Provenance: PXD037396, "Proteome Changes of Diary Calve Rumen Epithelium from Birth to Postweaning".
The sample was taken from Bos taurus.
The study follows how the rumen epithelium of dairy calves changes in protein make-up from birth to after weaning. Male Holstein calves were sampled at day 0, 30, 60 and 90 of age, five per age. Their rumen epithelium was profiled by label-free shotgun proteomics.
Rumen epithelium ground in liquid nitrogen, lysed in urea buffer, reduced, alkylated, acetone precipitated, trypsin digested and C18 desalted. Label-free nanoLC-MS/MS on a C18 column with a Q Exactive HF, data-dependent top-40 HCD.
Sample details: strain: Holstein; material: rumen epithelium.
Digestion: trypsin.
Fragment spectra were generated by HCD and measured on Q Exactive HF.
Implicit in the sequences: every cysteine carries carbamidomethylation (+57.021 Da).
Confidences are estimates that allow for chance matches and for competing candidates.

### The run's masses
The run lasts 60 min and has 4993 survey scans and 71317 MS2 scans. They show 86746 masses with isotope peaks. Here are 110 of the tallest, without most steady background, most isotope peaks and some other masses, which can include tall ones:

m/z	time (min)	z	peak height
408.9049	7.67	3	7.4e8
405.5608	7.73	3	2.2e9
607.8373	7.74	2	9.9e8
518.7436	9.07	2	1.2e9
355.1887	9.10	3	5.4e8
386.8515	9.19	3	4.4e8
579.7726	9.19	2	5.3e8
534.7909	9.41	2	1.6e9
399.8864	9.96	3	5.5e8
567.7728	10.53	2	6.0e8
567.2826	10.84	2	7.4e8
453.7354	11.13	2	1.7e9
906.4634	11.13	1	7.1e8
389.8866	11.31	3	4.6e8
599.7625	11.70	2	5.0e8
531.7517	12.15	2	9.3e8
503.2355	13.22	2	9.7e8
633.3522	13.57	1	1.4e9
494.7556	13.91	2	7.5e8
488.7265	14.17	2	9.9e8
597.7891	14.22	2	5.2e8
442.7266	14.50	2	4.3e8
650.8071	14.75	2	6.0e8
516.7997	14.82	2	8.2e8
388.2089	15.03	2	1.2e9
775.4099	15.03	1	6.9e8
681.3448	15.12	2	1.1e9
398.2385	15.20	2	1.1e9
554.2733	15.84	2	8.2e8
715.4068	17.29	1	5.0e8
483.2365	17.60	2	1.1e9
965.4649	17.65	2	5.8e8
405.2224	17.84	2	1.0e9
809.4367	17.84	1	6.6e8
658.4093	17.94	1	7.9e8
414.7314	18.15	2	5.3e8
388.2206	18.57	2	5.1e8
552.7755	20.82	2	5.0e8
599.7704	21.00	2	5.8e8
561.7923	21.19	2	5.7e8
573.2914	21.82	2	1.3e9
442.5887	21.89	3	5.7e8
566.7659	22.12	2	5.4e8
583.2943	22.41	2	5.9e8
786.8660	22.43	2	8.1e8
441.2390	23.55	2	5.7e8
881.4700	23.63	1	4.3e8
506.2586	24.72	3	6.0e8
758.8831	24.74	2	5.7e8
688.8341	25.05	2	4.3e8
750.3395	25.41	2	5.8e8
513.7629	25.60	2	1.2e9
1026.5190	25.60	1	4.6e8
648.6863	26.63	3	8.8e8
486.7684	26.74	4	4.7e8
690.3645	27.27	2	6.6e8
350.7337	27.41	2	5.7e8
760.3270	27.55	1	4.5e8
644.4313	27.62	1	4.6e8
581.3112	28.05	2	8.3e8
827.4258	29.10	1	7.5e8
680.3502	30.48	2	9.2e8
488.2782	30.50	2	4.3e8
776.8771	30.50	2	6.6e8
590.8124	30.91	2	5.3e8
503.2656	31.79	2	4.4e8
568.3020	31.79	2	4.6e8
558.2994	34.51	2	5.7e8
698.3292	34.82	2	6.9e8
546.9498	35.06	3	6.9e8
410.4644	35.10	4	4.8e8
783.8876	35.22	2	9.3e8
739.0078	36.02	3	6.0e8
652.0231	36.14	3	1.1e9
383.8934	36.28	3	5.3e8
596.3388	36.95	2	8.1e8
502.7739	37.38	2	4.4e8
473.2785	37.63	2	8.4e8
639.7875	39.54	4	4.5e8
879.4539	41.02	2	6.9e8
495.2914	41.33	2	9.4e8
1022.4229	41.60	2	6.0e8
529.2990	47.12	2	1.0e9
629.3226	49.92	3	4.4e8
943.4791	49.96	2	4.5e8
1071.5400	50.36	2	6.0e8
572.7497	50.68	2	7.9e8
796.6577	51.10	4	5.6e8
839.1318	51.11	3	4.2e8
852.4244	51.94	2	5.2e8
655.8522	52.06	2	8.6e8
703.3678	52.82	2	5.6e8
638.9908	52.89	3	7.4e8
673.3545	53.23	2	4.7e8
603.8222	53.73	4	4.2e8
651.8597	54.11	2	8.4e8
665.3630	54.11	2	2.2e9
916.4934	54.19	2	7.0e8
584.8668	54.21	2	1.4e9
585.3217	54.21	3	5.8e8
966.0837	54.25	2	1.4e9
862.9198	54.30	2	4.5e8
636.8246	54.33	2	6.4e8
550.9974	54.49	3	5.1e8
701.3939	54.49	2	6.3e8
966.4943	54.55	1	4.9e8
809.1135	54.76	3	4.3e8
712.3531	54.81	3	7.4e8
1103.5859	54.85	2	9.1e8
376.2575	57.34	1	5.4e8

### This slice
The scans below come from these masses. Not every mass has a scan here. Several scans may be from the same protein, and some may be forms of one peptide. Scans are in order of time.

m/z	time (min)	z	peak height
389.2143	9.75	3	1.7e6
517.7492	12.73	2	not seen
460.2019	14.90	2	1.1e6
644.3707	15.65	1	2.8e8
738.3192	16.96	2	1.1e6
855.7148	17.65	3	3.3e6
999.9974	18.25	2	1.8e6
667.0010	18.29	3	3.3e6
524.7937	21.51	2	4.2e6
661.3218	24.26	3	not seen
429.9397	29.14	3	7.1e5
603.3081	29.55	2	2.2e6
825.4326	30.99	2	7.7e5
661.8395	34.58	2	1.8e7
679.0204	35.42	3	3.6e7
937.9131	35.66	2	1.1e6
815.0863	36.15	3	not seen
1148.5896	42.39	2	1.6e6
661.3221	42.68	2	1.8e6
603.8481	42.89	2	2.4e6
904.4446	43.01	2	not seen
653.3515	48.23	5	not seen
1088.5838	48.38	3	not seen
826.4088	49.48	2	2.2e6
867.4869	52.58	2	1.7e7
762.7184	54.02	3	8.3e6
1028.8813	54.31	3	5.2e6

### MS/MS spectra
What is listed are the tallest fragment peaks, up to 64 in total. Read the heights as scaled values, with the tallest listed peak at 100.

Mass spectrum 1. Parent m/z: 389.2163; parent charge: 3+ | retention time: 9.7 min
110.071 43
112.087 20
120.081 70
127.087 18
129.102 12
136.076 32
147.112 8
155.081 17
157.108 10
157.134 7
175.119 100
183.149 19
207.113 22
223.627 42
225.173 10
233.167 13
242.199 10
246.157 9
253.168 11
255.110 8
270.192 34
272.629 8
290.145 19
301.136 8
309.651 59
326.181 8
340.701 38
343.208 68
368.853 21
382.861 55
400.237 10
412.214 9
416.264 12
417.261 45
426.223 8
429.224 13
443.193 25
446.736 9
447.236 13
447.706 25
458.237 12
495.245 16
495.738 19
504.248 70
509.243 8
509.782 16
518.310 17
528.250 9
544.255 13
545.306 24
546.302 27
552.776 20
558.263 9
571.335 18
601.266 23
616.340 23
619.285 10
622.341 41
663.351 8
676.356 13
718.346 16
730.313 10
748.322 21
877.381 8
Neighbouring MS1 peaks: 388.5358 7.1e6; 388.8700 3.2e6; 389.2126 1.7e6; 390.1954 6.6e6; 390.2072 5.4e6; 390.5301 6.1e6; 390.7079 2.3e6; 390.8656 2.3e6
Top candidate: FLRPGHDPAR [90%]
Labelled peaks: immonium H 110.071 | immonium R-NH3 112.087 | immonium F 120.081 | y1-H2O 157.108 | y1 175.119 | a2 233.167 | y2 246.157 | y3-NH3 326.181 | y3 343.208 | b3-NH3 400.237 | b7 2+ 412.214 | b3 417.261 | y4 458.237 | y9 2+ 509.782 | b5 571.335

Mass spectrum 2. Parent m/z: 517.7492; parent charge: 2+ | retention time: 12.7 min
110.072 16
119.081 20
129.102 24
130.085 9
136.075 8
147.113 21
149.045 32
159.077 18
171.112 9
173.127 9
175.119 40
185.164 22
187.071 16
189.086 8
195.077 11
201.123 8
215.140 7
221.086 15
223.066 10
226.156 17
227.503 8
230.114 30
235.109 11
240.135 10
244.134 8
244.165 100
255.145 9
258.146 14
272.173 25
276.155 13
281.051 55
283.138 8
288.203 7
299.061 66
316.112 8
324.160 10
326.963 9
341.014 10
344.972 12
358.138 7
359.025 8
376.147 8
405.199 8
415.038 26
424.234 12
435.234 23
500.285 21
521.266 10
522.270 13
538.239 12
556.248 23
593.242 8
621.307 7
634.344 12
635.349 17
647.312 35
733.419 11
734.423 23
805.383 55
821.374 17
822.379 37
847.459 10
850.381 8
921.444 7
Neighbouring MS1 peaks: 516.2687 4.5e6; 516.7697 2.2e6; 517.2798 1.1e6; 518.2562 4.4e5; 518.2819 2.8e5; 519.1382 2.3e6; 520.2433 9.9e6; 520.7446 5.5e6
Top candidate: TQGTPDYPR [99%]
Labelled peaks: immonium Y 136.075 | y1 175.119 | b2 230.114 | y2-NH3 255.145 | y2 272.173 | y5 2+ 324.160 | int PDY 376.147 | y3 435.234 | y5 647.312 | y7 805.383

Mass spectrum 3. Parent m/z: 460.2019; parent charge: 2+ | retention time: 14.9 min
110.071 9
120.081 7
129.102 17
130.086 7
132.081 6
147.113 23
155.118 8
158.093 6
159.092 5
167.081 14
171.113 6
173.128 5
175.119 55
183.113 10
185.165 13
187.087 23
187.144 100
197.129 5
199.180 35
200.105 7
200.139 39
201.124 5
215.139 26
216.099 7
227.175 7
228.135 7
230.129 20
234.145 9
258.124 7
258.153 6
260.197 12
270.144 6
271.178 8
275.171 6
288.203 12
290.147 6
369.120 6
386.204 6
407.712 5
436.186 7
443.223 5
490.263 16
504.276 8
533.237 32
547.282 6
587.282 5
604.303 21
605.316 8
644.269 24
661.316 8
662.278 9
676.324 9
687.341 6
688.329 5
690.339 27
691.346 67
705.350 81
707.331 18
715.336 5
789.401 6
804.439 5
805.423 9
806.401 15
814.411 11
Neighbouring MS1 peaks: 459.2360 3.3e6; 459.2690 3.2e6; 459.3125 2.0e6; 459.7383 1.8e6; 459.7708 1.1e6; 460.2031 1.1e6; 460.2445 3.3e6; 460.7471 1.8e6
Top candidate: AWEPCEK [90%]
Labelled peaks: y1-H2O 129.102 | y1-NH3 130.086 | y1 147.113 | immonium W 159.092 | a2 230.129 | b2 258.124 | y3 436.186 | y4 533.237 | y5-H2O 644.269 | y5 662.278

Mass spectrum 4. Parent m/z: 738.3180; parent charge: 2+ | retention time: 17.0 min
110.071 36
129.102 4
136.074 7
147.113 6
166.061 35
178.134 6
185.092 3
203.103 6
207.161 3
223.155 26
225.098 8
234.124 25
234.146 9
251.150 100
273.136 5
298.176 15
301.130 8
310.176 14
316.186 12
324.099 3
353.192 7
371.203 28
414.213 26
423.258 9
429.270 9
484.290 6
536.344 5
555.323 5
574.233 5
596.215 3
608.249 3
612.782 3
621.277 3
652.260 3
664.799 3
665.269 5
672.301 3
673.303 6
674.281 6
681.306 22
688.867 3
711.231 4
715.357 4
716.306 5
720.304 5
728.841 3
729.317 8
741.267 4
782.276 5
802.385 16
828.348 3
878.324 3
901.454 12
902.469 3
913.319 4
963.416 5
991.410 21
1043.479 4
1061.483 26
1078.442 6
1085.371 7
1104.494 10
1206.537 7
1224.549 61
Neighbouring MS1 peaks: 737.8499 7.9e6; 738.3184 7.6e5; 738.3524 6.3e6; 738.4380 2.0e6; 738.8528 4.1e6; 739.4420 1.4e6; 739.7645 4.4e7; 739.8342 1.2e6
Top candidate: no confident match

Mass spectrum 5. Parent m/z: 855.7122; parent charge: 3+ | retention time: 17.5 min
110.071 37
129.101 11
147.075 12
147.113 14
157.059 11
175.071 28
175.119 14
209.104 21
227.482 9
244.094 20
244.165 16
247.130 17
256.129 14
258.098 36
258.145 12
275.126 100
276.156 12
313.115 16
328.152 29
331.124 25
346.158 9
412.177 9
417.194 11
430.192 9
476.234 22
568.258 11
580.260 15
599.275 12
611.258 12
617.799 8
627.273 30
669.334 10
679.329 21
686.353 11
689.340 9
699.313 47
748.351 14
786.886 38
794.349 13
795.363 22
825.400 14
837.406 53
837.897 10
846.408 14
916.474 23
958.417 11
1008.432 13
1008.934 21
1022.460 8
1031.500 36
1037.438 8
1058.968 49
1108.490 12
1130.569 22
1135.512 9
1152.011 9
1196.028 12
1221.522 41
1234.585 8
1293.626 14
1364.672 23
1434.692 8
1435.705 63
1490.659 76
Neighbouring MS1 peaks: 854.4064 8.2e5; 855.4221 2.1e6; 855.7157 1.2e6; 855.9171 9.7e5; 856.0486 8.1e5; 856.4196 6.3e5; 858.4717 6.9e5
Top candidate: not identified

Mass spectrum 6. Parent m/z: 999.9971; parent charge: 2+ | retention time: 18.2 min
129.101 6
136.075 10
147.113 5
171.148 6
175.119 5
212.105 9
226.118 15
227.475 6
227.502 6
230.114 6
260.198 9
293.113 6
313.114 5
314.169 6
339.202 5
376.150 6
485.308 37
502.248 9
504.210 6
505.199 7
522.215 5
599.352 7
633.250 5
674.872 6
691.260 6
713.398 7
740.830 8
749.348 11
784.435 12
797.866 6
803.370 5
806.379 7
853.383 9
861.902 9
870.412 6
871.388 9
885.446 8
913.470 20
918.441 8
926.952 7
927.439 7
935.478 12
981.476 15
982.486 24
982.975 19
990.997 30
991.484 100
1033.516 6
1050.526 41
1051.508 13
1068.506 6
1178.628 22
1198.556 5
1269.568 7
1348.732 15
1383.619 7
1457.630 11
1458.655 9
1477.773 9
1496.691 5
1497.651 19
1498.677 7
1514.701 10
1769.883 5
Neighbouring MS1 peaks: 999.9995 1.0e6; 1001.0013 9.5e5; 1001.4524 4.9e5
Top candidate: QTYEEGLKHEANNPQLK [99%]
Labelled peaks: y1-H2O 129.101 | immonium Y 136.075 | y1 147.113 | b2-H2O 212.105 | int PQ 226.118 | b2 230.114 | y2 260.198 | int YE 293.113 | int PQL 339.202 | b3-NH3 376.150 | y4 485.308 | b4-H2O 504.210 | b4-NH3 505.199 | b4 522.215 | y5 599.352 | b5-H2O 633.250 | y12 2+ 674.872 | b6-NH3 691.260 | y6 713.398 | b13-NH3 2+ 749.348 | y7 784.435 | b14-NH3 2+ 797.866 | b7-H2O 803.370 | b14 2+ 806.379 | b15-NH3 2+ 861.902 | b15 2+ 870.412 | y15 2+ 885.446 | y8 913.470 | b16-NH3 2+ 918.441 | b16 2+ 926.952 | y16-NH3 2+ 927.439 | prec-H2O 2+ 990.997 | prec-NH3 2+ 991.484 | y9-NH3 1033.516 | y9 1050.526 | b9-H2O 1068.506 | y10 1178.628 | b10-NH3 1198.556 | b11-NH3 1269.568 | y12 1348.732 | b12-NH3 1383.619 | y13 1477.773 | b13-H2O 1496.691 | b13-NH3 1497.651 | b13 1514.701 | y15 1769.883

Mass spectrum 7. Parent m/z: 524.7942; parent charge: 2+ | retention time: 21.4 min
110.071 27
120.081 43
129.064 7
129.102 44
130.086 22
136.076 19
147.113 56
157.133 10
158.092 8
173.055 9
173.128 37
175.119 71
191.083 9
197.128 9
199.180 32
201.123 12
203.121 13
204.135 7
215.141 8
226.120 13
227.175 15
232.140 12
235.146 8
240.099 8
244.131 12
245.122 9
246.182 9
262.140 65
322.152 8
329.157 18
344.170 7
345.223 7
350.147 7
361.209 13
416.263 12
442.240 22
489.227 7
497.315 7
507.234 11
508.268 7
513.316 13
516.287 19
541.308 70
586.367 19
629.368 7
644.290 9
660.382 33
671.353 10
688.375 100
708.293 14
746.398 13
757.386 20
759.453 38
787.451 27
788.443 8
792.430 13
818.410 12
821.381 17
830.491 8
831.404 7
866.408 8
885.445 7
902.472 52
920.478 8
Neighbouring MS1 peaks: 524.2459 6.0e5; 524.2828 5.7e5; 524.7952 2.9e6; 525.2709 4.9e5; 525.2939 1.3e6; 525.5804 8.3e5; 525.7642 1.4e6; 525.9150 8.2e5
Top candidate: RGDIVFVDK [99%]
Labelled peaks: immonium F 120.081 | y1-H2O 129.102 | y1-NH3 130.086 | y1 147.113 | y2-H2O 244.131 | y2 262.140 | b3 329.157 | y3 361.209 | b4 442.240 | a5 513.316 | prec-NH3 2+ 516.287 | b5 541.308 | a6 660.382 | b6-NH3 671.353 | b6 688.375 | a7 759.453 | b7 787.451 | b8-NH3 885.445 | b8 902.472
Looks chimeric with: GDECGLALGR/2 at m/z 524.25, with b2 173.055 | y1 175.119 | y2 232.140 | y3 345.223 | y4 416.263 | y6 586.367 | y7 746.398

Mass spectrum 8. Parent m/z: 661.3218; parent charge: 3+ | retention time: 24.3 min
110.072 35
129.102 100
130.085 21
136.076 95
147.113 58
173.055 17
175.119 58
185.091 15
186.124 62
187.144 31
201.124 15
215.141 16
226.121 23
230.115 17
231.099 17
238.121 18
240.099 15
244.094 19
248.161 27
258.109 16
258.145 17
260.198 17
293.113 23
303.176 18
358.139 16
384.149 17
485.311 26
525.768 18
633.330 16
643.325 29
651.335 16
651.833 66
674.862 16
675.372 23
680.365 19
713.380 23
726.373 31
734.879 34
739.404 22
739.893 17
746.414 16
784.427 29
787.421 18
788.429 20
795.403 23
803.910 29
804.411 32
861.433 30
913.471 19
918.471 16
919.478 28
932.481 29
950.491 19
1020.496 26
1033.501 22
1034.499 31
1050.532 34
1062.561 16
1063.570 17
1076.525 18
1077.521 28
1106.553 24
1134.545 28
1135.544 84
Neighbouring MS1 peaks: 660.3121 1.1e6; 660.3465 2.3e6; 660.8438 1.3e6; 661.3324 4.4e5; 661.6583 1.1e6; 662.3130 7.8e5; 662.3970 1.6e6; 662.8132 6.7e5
Against scan 6, this peptide measures about 17.04 Da lighter. The peaks in common include that scan's y1, y2, y4, y7, y8, y9 and y12 2+.
Top candidate: (-17.03)-QTYEEGLKHEANNPQLK [99%]
Labelled peaks: immonium H 110.072 | y1-H2O 129.102 | y1-NH3 130.085 | immonium Y 136.076 | y1 147.113 | a2 185.091 | y2 260.198 | b3-H2O 358.139 | y4 485.311 | y9 2+ 525.768 | y12 2+ 674.862 | y13 2+ 739.404 | y7 784.427 | y14-NH3 2+ 795.403 | y14 2+ 803.910 | y14 2+ isotope 804.411 | y8 913.471 | y9-NH3 1033.501 | y9 1050.532

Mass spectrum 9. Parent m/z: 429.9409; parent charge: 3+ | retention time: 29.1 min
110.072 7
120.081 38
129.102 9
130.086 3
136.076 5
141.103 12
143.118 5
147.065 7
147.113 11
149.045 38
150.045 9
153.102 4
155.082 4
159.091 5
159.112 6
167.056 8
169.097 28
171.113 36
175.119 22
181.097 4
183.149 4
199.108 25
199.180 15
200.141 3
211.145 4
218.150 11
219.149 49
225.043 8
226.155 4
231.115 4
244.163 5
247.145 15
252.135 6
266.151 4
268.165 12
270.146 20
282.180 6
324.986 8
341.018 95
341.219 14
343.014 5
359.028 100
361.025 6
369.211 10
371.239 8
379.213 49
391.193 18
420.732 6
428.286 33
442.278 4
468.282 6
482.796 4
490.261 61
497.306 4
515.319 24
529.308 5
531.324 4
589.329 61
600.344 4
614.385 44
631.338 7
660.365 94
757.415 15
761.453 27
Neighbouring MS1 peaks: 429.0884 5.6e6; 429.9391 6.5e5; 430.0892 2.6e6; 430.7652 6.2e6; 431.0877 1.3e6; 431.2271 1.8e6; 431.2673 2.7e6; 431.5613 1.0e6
Top candidate: LLPPTSIPKPPK [90%]
Labelled peaks: y1-H2O 129.102 | y1-NH3 130.086 | y1 147.113 | y3 2+ 171.113 | a2 199.180 | y2-H2O 226.155 | y2 244.163 | y3 341.219 | y9 2+ 482.796 | y10 2+ 531.324

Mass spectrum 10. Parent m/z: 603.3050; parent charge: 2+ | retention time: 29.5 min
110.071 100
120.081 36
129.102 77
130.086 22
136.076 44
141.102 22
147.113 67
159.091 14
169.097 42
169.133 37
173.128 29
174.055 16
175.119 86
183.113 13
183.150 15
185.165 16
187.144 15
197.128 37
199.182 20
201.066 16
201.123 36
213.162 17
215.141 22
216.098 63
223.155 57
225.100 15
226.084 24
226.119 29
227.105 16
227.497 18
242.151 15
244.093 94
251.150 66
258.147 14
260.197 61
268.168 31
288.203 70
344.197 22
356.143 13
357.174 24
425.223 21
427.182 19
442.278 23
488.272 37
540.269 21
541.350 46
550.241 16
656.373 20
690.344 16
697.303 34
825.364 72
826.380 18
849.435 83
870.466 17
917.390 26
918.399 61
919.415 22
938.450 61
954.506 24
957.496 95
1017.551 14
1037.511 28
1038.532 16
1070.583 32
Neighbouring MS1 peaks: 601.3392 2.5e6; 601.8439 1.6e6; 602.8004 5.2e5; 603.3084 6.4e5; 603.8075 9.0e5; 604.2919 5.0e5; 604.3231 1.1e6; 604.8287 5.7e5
Top candidate: APVIQFTNCR [99%]
Labelled peaks: immonium F 120.081 | a2 141.102 | b2 169.097 | y1 175.119 | b3 268.168 | y4 550.241 | b6 656.373 | y5 697.303 | y6 825.364 | y7 938.450 | y8 1037.511

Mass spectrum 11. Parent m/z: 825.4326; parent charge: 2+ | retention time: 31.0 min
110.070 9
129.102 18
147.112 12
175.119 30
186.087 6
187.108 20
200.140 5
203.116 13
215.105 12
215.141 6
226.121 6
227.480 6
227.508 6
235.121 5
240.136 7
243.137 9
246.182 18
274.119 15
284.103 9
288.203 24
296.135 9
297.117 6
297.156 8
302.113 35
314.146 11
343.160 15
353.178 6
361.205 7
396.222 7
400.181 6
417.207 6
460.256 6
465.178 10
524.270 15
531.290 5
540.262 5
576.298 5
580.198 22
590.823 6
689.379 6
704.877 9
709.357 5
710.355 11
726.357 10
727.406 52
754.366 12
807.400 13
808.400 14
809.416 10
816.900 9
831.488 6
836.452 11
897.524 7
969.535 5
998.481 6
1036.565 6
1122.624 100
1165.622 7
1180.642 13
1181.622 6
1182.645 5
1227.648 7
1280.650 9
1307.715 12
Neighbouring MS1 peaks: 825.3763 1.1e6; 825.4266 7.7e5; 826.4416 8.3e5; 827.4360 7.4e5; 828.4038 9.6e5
Top candidate: DVQGQPQAVPVAGDLR [99%]
Labelled peaks: y1 175.119 | a2 187.108 | b2 215.105 | y2 288.203 | int PQA 297.156 | int QGQ 314.146 | b3 343.160 | int PQAV 396.222 | b4 400.181 | y4 460.256 | y5 531.290 | y7 727.406 | y9 897.524 | y11 1122.624 | y13 1307.715

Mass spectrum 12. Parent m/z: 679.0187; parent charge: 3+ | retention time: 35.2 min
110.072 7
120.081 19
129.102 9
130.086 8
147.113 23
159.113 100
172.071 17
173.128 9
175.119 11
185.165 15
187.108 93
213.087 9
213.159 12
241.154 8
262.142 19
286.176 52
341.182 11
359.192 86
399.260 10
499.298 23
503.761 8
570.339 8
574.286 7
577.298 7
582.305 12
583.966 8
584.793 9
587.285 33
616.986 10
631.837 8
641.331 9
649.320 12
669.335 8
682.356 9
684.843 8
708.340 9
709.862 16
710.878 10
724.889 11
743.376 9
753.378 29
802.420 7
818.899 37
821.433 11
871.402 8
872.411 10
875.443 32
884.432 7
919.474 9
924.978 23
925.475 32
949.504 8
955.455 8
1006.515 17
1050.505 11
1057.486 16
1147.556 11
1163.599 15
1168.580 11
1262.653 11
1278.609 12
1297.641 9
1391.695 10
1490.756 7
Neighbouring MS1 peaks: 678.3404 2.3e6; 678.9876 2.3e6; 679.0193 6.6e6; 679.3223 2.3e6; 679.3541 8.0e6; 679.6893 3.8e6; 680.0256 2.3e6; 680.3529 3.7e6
Top candidate: SVVLMSHLGRPDGVPMPDK [99%]
Labelled peaks: immonium H 110.072 | y1-H2O 129.102 | y1-NH3 130.086 | y1 147.113 | a2 159.113 | int VL-CO 185.165 | b2 187.108 | int PD 213.087 | int VL 213.159 | y2 262.142 | b3 286.176 | y3-H2O 341.182 | y3 359.192 | b4 399.260 | y16 3+ 583.966 | y11 2+ 584.793 | y5 587.285 | y17 3+ 616.986 | y12 2+ 641.331 | y13 2+ 709.862 | b14 2+ 724.889 | y7 743.376 | y14 2+ 753.378 | y15 2+ 818.899 | y16 2+ 875.443 | y17 2+ 924.978 | y17 2+ isotope 925.475 | y9 955.455 | y11 1168.580
Looks chimeric with: GNFGGSFAGSFGGAGGHAPGVAR/3 at m/z 678.98, with b2 172.071 | y1 175.119 | y5 499.298 | y6 570.339 | y9 821.433 | y12 1006.515 | y15 1297.641

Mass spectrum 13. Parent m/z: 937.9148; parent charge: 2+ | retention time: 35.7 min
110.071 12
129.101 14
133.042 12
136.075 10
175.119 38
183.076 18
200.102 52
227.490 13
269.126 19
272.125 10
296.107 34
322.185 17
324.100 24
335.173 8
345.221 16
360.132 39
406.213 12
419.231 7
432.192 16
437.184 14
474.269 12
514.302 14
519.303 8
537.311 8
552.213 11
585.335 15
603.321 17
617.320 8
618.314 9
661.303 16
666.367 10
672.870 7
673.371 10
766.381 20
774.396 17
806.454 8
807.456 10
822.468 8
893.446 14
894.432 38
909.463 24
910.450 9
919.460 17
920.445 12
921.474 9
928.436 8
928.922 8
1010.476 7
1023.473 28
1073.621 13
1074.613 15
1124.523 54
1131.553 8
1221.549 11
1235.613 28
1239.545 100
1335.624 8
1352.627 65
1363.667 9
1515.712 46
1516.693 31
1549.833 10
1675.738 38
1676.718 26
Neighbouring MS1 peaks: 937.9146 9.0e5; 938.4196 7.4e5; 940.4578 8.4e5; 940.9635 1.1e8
Top candidate: AQCYLDTEQYEEAVR [99%]
Labelled peaks: immonium C(cam) 133.042 | immonium Y 136.075 | y1 175.119 | b2-NH3 183.076 | b2 200.102 | int CY-CO 296.107 | int CY 324.100 | y3 345.221 | b3 360.132 | int CYL 437.184 | y4 474.269 | int CYLD 552.213 | y5 603.321 | y6 766.381 | y7 894.432 | prec-H2O 2+ 928.922 | y8 1023.473 | y9 1124.523 | y10-H2O 1221.549 | y10 1239.545 | y11-NH3 1335.624 | y11 1352.627 | y12 1515.712 | y13 1675.738

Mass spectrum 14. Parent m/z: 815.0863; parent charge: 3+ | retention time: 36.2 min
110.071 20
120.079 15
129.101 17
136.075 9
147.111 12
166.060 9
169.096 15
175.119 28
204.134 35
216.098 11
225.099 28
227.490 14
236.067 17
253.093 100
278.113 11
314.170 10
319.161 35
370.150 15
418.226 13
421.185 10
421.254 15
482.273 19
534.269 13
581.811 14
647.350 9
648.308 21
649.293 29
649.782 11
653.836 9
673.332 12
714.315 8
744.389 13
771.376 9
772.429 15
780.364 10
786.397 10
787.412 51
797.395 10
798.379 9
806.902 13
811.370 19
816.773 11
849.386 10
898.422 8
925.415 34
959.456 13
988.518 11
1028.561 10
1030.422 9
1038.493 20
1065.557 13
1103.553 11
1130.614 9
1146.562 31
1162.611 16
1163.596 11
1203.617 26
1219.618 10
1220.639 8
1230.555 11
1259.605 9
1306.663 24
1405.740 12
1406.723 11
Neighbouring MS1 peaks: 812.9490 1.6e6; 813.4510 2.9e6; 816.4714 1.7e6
Top candidate: DHPALNYNIVSGPPSHNIVVN(+0.98)GK [99%]
Labelled peaks: immonium H 110.071 | y1-H2O 129.101 | immonium Y 136.075 | y1 147.111 | int PA 169.096 | y2 204.134 | a2 225.099 | b2 253.093 | int NY 278.113 | int VVN(+0.98) 314.170 | y3 319.161 | y4 418.226 | b4 421.185 | b5 534.269 | y11 2+ 581.811 | b6 648.308 | y13 2+ 653.836 | int PALNYN 673.332 | b7 811.370 | b17-H2O 2+ 898.422 | b8 925.415 | b9 1038.493 | y10 1065.557 | y11 1162.611 | y13 1306.663 | y14 1405.740

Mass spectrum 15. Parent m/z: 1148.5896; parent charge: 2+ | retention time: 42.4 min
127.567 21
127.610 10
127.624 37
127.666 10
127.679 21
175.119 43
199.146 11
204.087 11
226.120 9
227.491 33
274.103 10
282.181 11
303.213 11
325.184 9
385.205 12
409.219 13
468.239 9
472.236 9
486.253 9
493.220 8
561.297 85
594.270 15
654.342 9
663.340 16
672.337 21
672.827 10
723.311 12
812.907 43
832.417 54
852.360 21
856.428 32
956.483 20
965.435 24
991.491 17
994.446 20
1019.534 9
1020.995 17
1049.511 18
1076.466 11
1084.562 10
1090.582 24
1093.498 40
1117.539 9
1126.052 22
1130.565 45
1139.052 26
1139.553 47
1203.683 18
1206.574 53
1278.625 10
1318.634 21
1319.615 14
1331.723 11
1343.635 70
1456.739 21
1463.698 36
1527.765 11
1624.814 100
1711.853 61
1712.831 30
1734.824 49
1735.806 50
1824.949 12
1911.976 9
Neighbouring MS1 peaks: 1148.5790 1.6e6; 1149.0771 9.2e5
Top candidate: VVGESISPALHLQLEETTGCR [99%]
Labelled peaks: y1 175.119 | b2 199.146 | int GES 274.103 | int PAL 282.181 | b4 385.205 | b5 472.236 | y4 493.220 | y5 594.270 | b7-H2O 654.342 | y6 723.311 | y14 2+ 812.907 | y7 852.360 | y15 2+ 856.428 | y17 2+ 956.483 | y8 965.435 | y18 2+ 1020.995 | y19 2+ 1049.511 | y9-NH3 1076.466 | b11 1090.582 | y9 1093.498 | b12 1203.683 | y10 1206.574 | b13 1331.723 | y11 1343.635 | y12 1456.739 | y13 1527.765 | y14 1624.814 | y15 1711.853 | y16 1824.949 | y17 1911.976

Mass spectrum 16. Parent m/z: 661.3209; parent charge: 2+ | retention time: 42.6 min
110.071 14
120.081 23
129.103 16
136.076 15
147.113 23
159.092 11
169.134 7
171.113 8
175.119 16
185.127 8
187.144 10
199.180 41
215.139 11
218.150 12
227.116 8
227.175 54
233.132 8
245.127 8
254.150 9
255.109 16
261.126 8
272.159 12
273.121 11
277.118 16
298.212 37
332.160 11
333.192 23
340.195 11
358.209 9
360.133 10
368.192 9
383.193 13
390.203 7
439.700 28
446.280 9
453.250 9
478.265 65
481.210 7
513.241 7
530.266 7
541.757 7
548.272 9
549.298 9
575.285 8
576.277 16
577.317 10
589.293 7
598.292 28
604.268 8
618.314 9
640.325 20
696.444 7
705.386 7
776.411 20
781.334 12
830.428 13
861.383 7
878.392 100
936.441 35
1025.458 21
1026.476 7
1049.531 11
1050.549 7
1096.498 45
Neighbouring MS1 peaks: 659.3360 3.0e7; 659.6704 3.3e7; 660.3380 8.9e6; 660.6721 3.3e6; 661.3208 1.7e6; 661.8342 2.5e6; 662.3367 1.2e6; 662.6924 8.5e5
Top candidate: GGGTLCAQMLWK [99%]
Labelled peaks: y1-H2O 129.103 | y1 147.113 | immonium W 159.092 | a4 245.127 | b4-H2O 255.109 | b4 273.121 | y2 333.192 | b5-H2O 368.192 | y3 446.280 | y4 577.317 | y5 705.386 | y6 776.411 | y7 936.441 | y8 1049.531

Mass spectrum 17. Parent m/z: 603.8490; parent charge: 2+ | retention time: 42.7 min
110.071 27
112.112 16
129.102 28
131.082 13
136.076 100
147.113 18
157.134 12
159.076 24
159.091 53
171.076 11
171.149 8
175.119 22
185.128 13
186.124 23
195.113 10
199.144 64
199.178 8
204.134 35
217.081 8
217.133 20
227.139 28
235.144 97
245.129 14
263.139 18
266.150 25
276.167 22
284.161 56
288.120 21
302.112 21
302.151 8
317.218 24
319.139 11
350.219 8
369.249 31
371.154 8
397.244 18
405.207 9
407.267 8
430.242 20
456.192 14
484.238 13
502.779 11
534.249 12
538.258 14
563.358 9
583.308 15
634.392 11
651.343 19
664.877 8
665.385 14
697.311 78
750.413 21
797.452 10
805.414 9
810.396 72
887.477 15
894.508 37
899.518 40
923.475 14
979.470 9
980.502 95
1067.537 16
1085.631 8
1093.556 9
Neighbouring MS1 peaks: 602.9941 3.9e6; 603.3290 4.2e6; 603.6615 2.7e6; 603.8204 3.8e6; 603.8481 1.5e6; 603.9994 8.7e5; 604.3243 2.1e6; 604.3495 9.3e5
Top candidate: LAQPYAGVFLK [90%]
Labelled peaks: y1-H2O 129.102 | immonium Y 136.076 | y1 147.113 | a2 157.134 | b2 185.128 | y3 407.267 | y5 563.358 | y6 634.392 | y7 797.452 | y8 894.508

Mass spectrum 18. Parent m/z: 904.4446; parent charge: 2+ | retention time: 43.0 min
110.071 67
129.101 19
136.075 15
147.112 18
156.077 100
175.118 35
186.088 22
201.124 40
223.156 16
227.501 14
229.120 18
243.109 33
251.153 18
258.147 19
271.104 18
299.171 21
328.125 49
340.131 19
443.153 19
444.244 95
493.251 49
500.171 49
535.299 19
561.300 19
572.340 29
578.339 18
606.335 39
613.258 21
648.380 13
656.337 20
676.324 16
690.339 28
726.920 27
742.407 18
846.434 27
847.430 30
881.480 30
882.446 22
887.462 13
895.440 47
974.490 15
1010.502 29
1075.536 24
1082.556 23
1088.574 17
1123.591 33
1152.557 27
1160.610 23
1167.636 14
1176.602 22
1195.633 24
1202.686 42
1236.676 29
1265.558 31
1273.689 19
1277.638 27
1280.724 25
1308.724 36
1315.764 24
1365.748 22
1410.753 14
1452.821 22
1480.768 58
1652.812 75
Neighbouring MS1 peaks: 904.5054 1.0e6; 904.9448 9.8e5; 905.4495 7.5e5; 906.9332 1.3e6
Top candidate: DIAEARPELSLLGDGDH [99%]
Labelled peaks: immonium H 110.071 | y1 156.077 | a2 201.124 | b2 229.120 | y2 271.104 | y3 328.125 | y4 443.153 | y5 500.171 | y6 613.258 | b6 656.337 | prec-H2O 2+ 895.440 | b10 1082.556 | y11 1152.557 | a11 1167.636 | b11 1195.633 | a12 1280.724 | b12 1308.724 | b13 1365.748 | b14 1480.768 | b16 1652.812

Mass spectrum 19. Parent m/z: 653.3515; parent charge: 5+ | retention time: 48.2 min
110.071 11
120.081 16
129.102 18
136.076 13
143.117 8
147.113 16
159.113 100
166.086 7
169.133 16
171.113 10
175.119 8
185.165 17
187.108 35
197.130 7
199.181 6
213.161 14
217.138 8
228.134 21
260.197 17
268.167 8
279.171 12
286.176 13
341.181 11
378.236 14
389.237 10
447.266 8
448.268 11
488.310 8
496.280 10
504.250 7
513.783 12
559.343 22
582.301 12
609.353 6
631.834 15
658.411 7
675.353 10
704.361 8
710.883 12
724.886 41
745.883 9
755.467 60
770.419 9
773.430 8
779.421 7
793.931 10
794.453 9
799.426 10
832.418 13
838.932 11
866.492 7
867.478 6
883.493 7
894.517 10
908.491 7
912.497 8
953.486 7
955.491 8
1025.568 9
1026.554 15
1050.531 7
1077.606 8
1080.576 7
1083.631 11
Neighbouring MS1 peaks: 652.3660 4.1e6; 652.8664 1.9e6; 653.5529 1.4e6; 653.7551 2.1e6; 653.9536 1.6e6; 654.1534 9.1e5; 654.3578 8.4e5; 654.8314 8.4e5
Compared with scan 12, the neutral mass is about 1227.69 Da heavier. The peaks in common include scan 12's b2, b3, b14 2+ and y1.
Top candidate: SVVLMSHLGRPDGVPMPDKYSLQPVAVELK [99%]
Labelled peaks: immonium H 110.071 | y1-H2O 129.102 | immonium Y 136.076 | int LG-CO 143.117 | y1 147.113 | a2 159.113 | int VP-CO 169.133 | int LG 171.113 | int VL-CO 185.165 | b2 187.108 | int VP 197.130 | int VL 213.161 | y2 260.197 | b3-H2O 268.167 | b3 286.176 | int PDK 341.181 | y7 2+ 378.236 | y3 389.237 | y4 488.310 | y5 559.343 | y6 658.411 | b13 2+ 675.353 | int PDKYSL 704.361 | b14 2+ 724.886 | y7 755.467 | y14 2+ 793.931 | y22 3+ 799.426 | b16 2+ 838.932 | y8-NH3 866.492 | b8 867.478 | y26 3+ 955.491 | y10 1083.631

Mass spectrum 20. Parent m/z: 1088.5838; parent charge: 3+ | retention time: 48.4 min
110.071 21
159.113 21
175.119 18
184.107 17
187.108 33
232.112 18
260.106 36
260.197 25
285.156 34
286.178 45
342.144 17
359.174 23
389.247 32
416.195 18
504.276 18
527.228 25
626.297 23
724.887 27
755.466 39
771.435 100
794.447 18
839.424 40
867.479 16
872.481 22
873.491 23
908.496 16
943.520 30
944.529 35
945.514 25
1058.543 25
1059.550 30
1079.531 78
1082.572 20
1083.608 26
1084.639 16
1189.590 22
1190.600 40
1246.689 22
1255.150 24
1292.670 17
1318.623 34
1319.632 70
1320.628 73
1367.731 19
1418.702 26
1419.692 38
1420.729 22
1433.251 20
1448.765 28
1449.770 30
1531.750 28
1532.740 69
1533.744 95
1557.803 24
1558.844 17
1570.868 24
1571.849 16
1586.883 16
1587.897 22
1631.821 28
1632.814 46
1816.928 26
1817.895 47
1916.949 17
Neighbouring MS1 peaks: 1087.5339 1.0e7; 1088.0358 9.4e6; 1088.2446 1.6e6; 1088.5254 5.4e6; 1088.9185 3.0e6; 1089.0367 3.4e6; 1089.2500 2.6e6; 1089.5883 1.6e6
Compared with scan 19, the neutral mass is about 1.01 Da heavier. Shared peaks include scan 19's b2, b3, b8, b14 2+, y2 and y7. Moved by the same mass, divided by the ion's charge: scan 19's y10 to 1084.639, y14 2+ to 794.447.
Top candidate: SVVLMSHLGRPDGVPMPDKYSLQ(+0.98)PVAVELK [70%] / SVVLMSHLGRPDGVPMPDKYSLQPVAVELK isolated at M+1 [5%]
Either deamidation, or the instrument picked a heavier isotope.
Labelled peaks for the leading candidate: immonium H 110.071 | a2 159.113 | b2 187.108 | y2 260.197 | b3 286.178 | b14 2+ 724.887 | y7 755.466 | y14 2+ 794.447 | b8 867.479 | y16 2+ 908.496 | prec-H2O 3+ 1082.572 | y10 1084.639 | b22 2+ 1190.600 | y23-H2O 2+ 1246.689 | b23 2+ 1255.150 | b12 1292.670 | y25 2+ 1367.731 | y26 2+ 1433.251 | b14 1448.765 | b14 isotope 1449.770 | y14-NH3 1570.868

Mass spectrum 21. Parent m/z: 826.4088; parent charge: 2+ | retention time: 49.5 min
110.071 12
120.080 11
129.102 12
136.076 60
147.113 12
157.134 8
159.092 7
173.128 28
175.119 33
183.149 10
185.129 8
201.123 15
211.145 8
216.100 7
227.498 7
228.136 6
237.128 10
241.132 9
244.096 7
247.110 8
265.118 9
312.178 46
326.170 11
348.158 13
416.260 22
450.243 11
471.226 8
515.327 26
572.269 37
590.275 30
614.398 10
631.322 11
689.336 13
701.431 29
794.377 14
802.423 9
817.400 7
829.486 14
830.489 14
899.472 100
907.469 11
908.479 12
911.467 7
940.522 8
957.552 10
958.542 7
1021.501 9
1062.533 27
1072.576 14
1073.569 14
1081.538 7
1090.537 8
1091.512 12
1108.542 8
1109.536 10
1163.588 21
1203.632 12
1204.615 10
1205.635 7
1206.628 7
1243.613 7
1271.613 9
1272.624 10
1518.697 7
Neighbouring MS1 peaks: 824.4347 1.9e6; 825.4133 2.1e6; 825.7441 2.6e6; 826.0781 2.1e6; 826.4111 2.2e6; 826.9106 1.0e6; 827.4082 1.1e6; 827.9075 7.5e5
Top candidate: (-17.03)-QLTYTYPLVYDHR [99%]
Labelled peaks: immonium H 110.071 | immonium Y 136.076 | y1 175.119 | int PL-CO 183.149 | int PL 211.145 | int TY-H2O 247.110 | int TY 265.118 | y2 312.178 | b3 326.170 | y7 2+ 450.243 | b4-H2O 471.226 | b5-H2O 572.269 | b5 590.275 | y5 689.336 | y6 802.423 | prec-H2O 2+ 817.400 | y7 899.472 | b9 1062.533 | y9 1163.588

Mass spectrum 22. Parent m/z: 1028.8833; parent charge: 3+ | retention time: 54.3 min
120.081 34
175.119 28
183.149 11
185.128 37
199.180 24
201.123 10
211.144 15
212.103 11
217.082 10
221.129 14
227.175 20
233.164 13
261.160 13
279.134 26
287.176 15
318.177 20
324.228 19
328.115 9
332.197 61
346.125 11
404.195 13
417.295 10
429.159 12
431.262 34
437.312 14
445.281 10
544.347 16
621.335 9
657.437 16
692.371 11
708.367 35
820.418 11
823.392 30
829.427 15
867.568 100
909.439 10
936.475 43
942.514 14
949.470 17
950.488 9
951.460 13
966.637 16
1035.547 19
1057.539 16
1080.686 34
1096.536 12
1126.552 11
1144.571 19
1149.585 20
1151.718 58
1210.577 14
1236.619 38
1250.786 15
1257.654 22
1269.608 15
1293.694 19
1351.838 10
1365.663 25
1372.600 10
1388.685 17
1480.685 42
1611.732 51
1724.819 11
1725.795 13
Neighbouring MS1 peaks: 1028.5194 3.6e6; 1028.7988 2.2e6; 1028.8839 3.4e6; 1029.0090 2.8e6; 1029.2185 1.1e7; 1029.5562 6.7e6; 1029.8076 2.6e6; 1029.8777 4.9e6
Top candidate: LLESKEELDSLMTDETVANVPILILGNK [99%]
Labelled peaks: a2 199.180 | b2 227.175 | y2 261.160 | y3 318.177 | int PIL 324.228 | int TDE-H2O 328.115 | int TDE 346.125 | y4 431.262 | int PILI 437.312 | y5 544.347 | y6 657.437 | b7 829.427 | y8 867.568 | b16-NH3 2+ 909.439 | b8 942.514 | y9 966.637 | b9 1057.539 | y10 1080.686 | b10-H2O 1126.552 | b10 1144.571 | y11 1151.718 | y12 1250.786 | b11 1257.654 | y13 1351.838 | b12 1388.685

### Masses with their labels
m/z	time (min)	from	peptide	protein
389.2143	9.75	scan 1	FLRPGHDPAR	LLGL2
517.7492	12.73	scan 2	TQGTPDYPR	MRPL49
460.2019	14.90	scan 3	AWEPCEK	DNASE2
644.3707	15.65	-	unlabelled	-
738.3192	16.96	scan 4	unlabelled	-
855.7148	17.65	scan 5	unlabelled	-
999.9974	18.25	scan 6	QTYEEGLKHEANNPQLK	STIP1
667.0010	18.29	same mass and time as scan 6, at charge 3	QTYEEGLKHEANNPQLK	STIP1
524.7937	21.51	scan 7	RGDIVFVDK	SPTLC1
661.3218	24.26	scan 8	(-17.03)-QTYEEGLKHEANNPQLK	STIP1
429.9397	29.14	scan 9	LLPPTSIPKPPK	MRPL49
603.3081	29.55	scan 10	APVIQFTNCR	AMDHD2
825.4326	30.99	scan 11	DVQGQPQAVPVAGDLR	TNXB
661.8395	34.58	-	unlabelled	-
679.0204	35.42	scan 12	SVVLMSHLGRPDGVPMPDK	PGK1
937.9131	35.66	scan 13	AQCYLDTEQYEEAVR	DNAJC7
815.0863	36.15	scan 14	DHPALNYNIVSGPPSHNIVVN(+0.98)GK	SPTLC1
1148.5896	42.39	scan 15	VVGESISPALHLQLEETTGCR	SPTLC1
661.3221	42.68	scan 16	GGGTLCAQMLWK	DNASE2
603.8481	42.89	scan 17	LAQPYAGVFLK	LONP1
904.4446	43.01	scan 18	DIAEARPELSLLGDGDH	IAH1
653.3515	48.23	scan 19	SVVLMSHLGRPDGVPMPDKYSLQPVAVELK	PGK1
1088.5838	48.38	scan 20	SVVLMSHLGRPDGVPMPDKYSLQ(+0.98)PVAVELK (uncertain)	PGK1, if the peptide is right
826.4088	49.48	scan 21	(-17.03)-QLTYTYPLVYDHR	DNASE2
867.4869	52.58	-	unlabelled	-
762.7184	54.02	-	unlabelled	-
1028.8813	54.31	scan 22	LLESKEELDSLMTDETVANVPILILGNK	SAR1B

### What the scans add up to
- Scans 2 and 9: 2 peptides of Large ribosomal subunit protein mL49 (MRPL49, Q5EA71). These scans cover residues 29-37 and 51-62 of its 166 residues.
- Scans 3, 16 and 21: 3 peptides of Deoxyribonuclease-2-alpha (DNASE2, P56541). These scans cover residues 176-188, 325-336 and 344-350 of its 365 residues.
- Scans 7, 14 and 15: 3 peptides of Serine palmitoyltransferase 1 (SPTLC1, Q3MHG1). These scans cover residues 76-98, 181-189 and 385-405 of its 473 residues.
- Scans 12 and 19: 2 peptides of Phosphoglycerate kinase 1 (PGK1, Q3T0P6). These scans cover residues 57-86 of its 417 residues. Scan 20 may belong here too.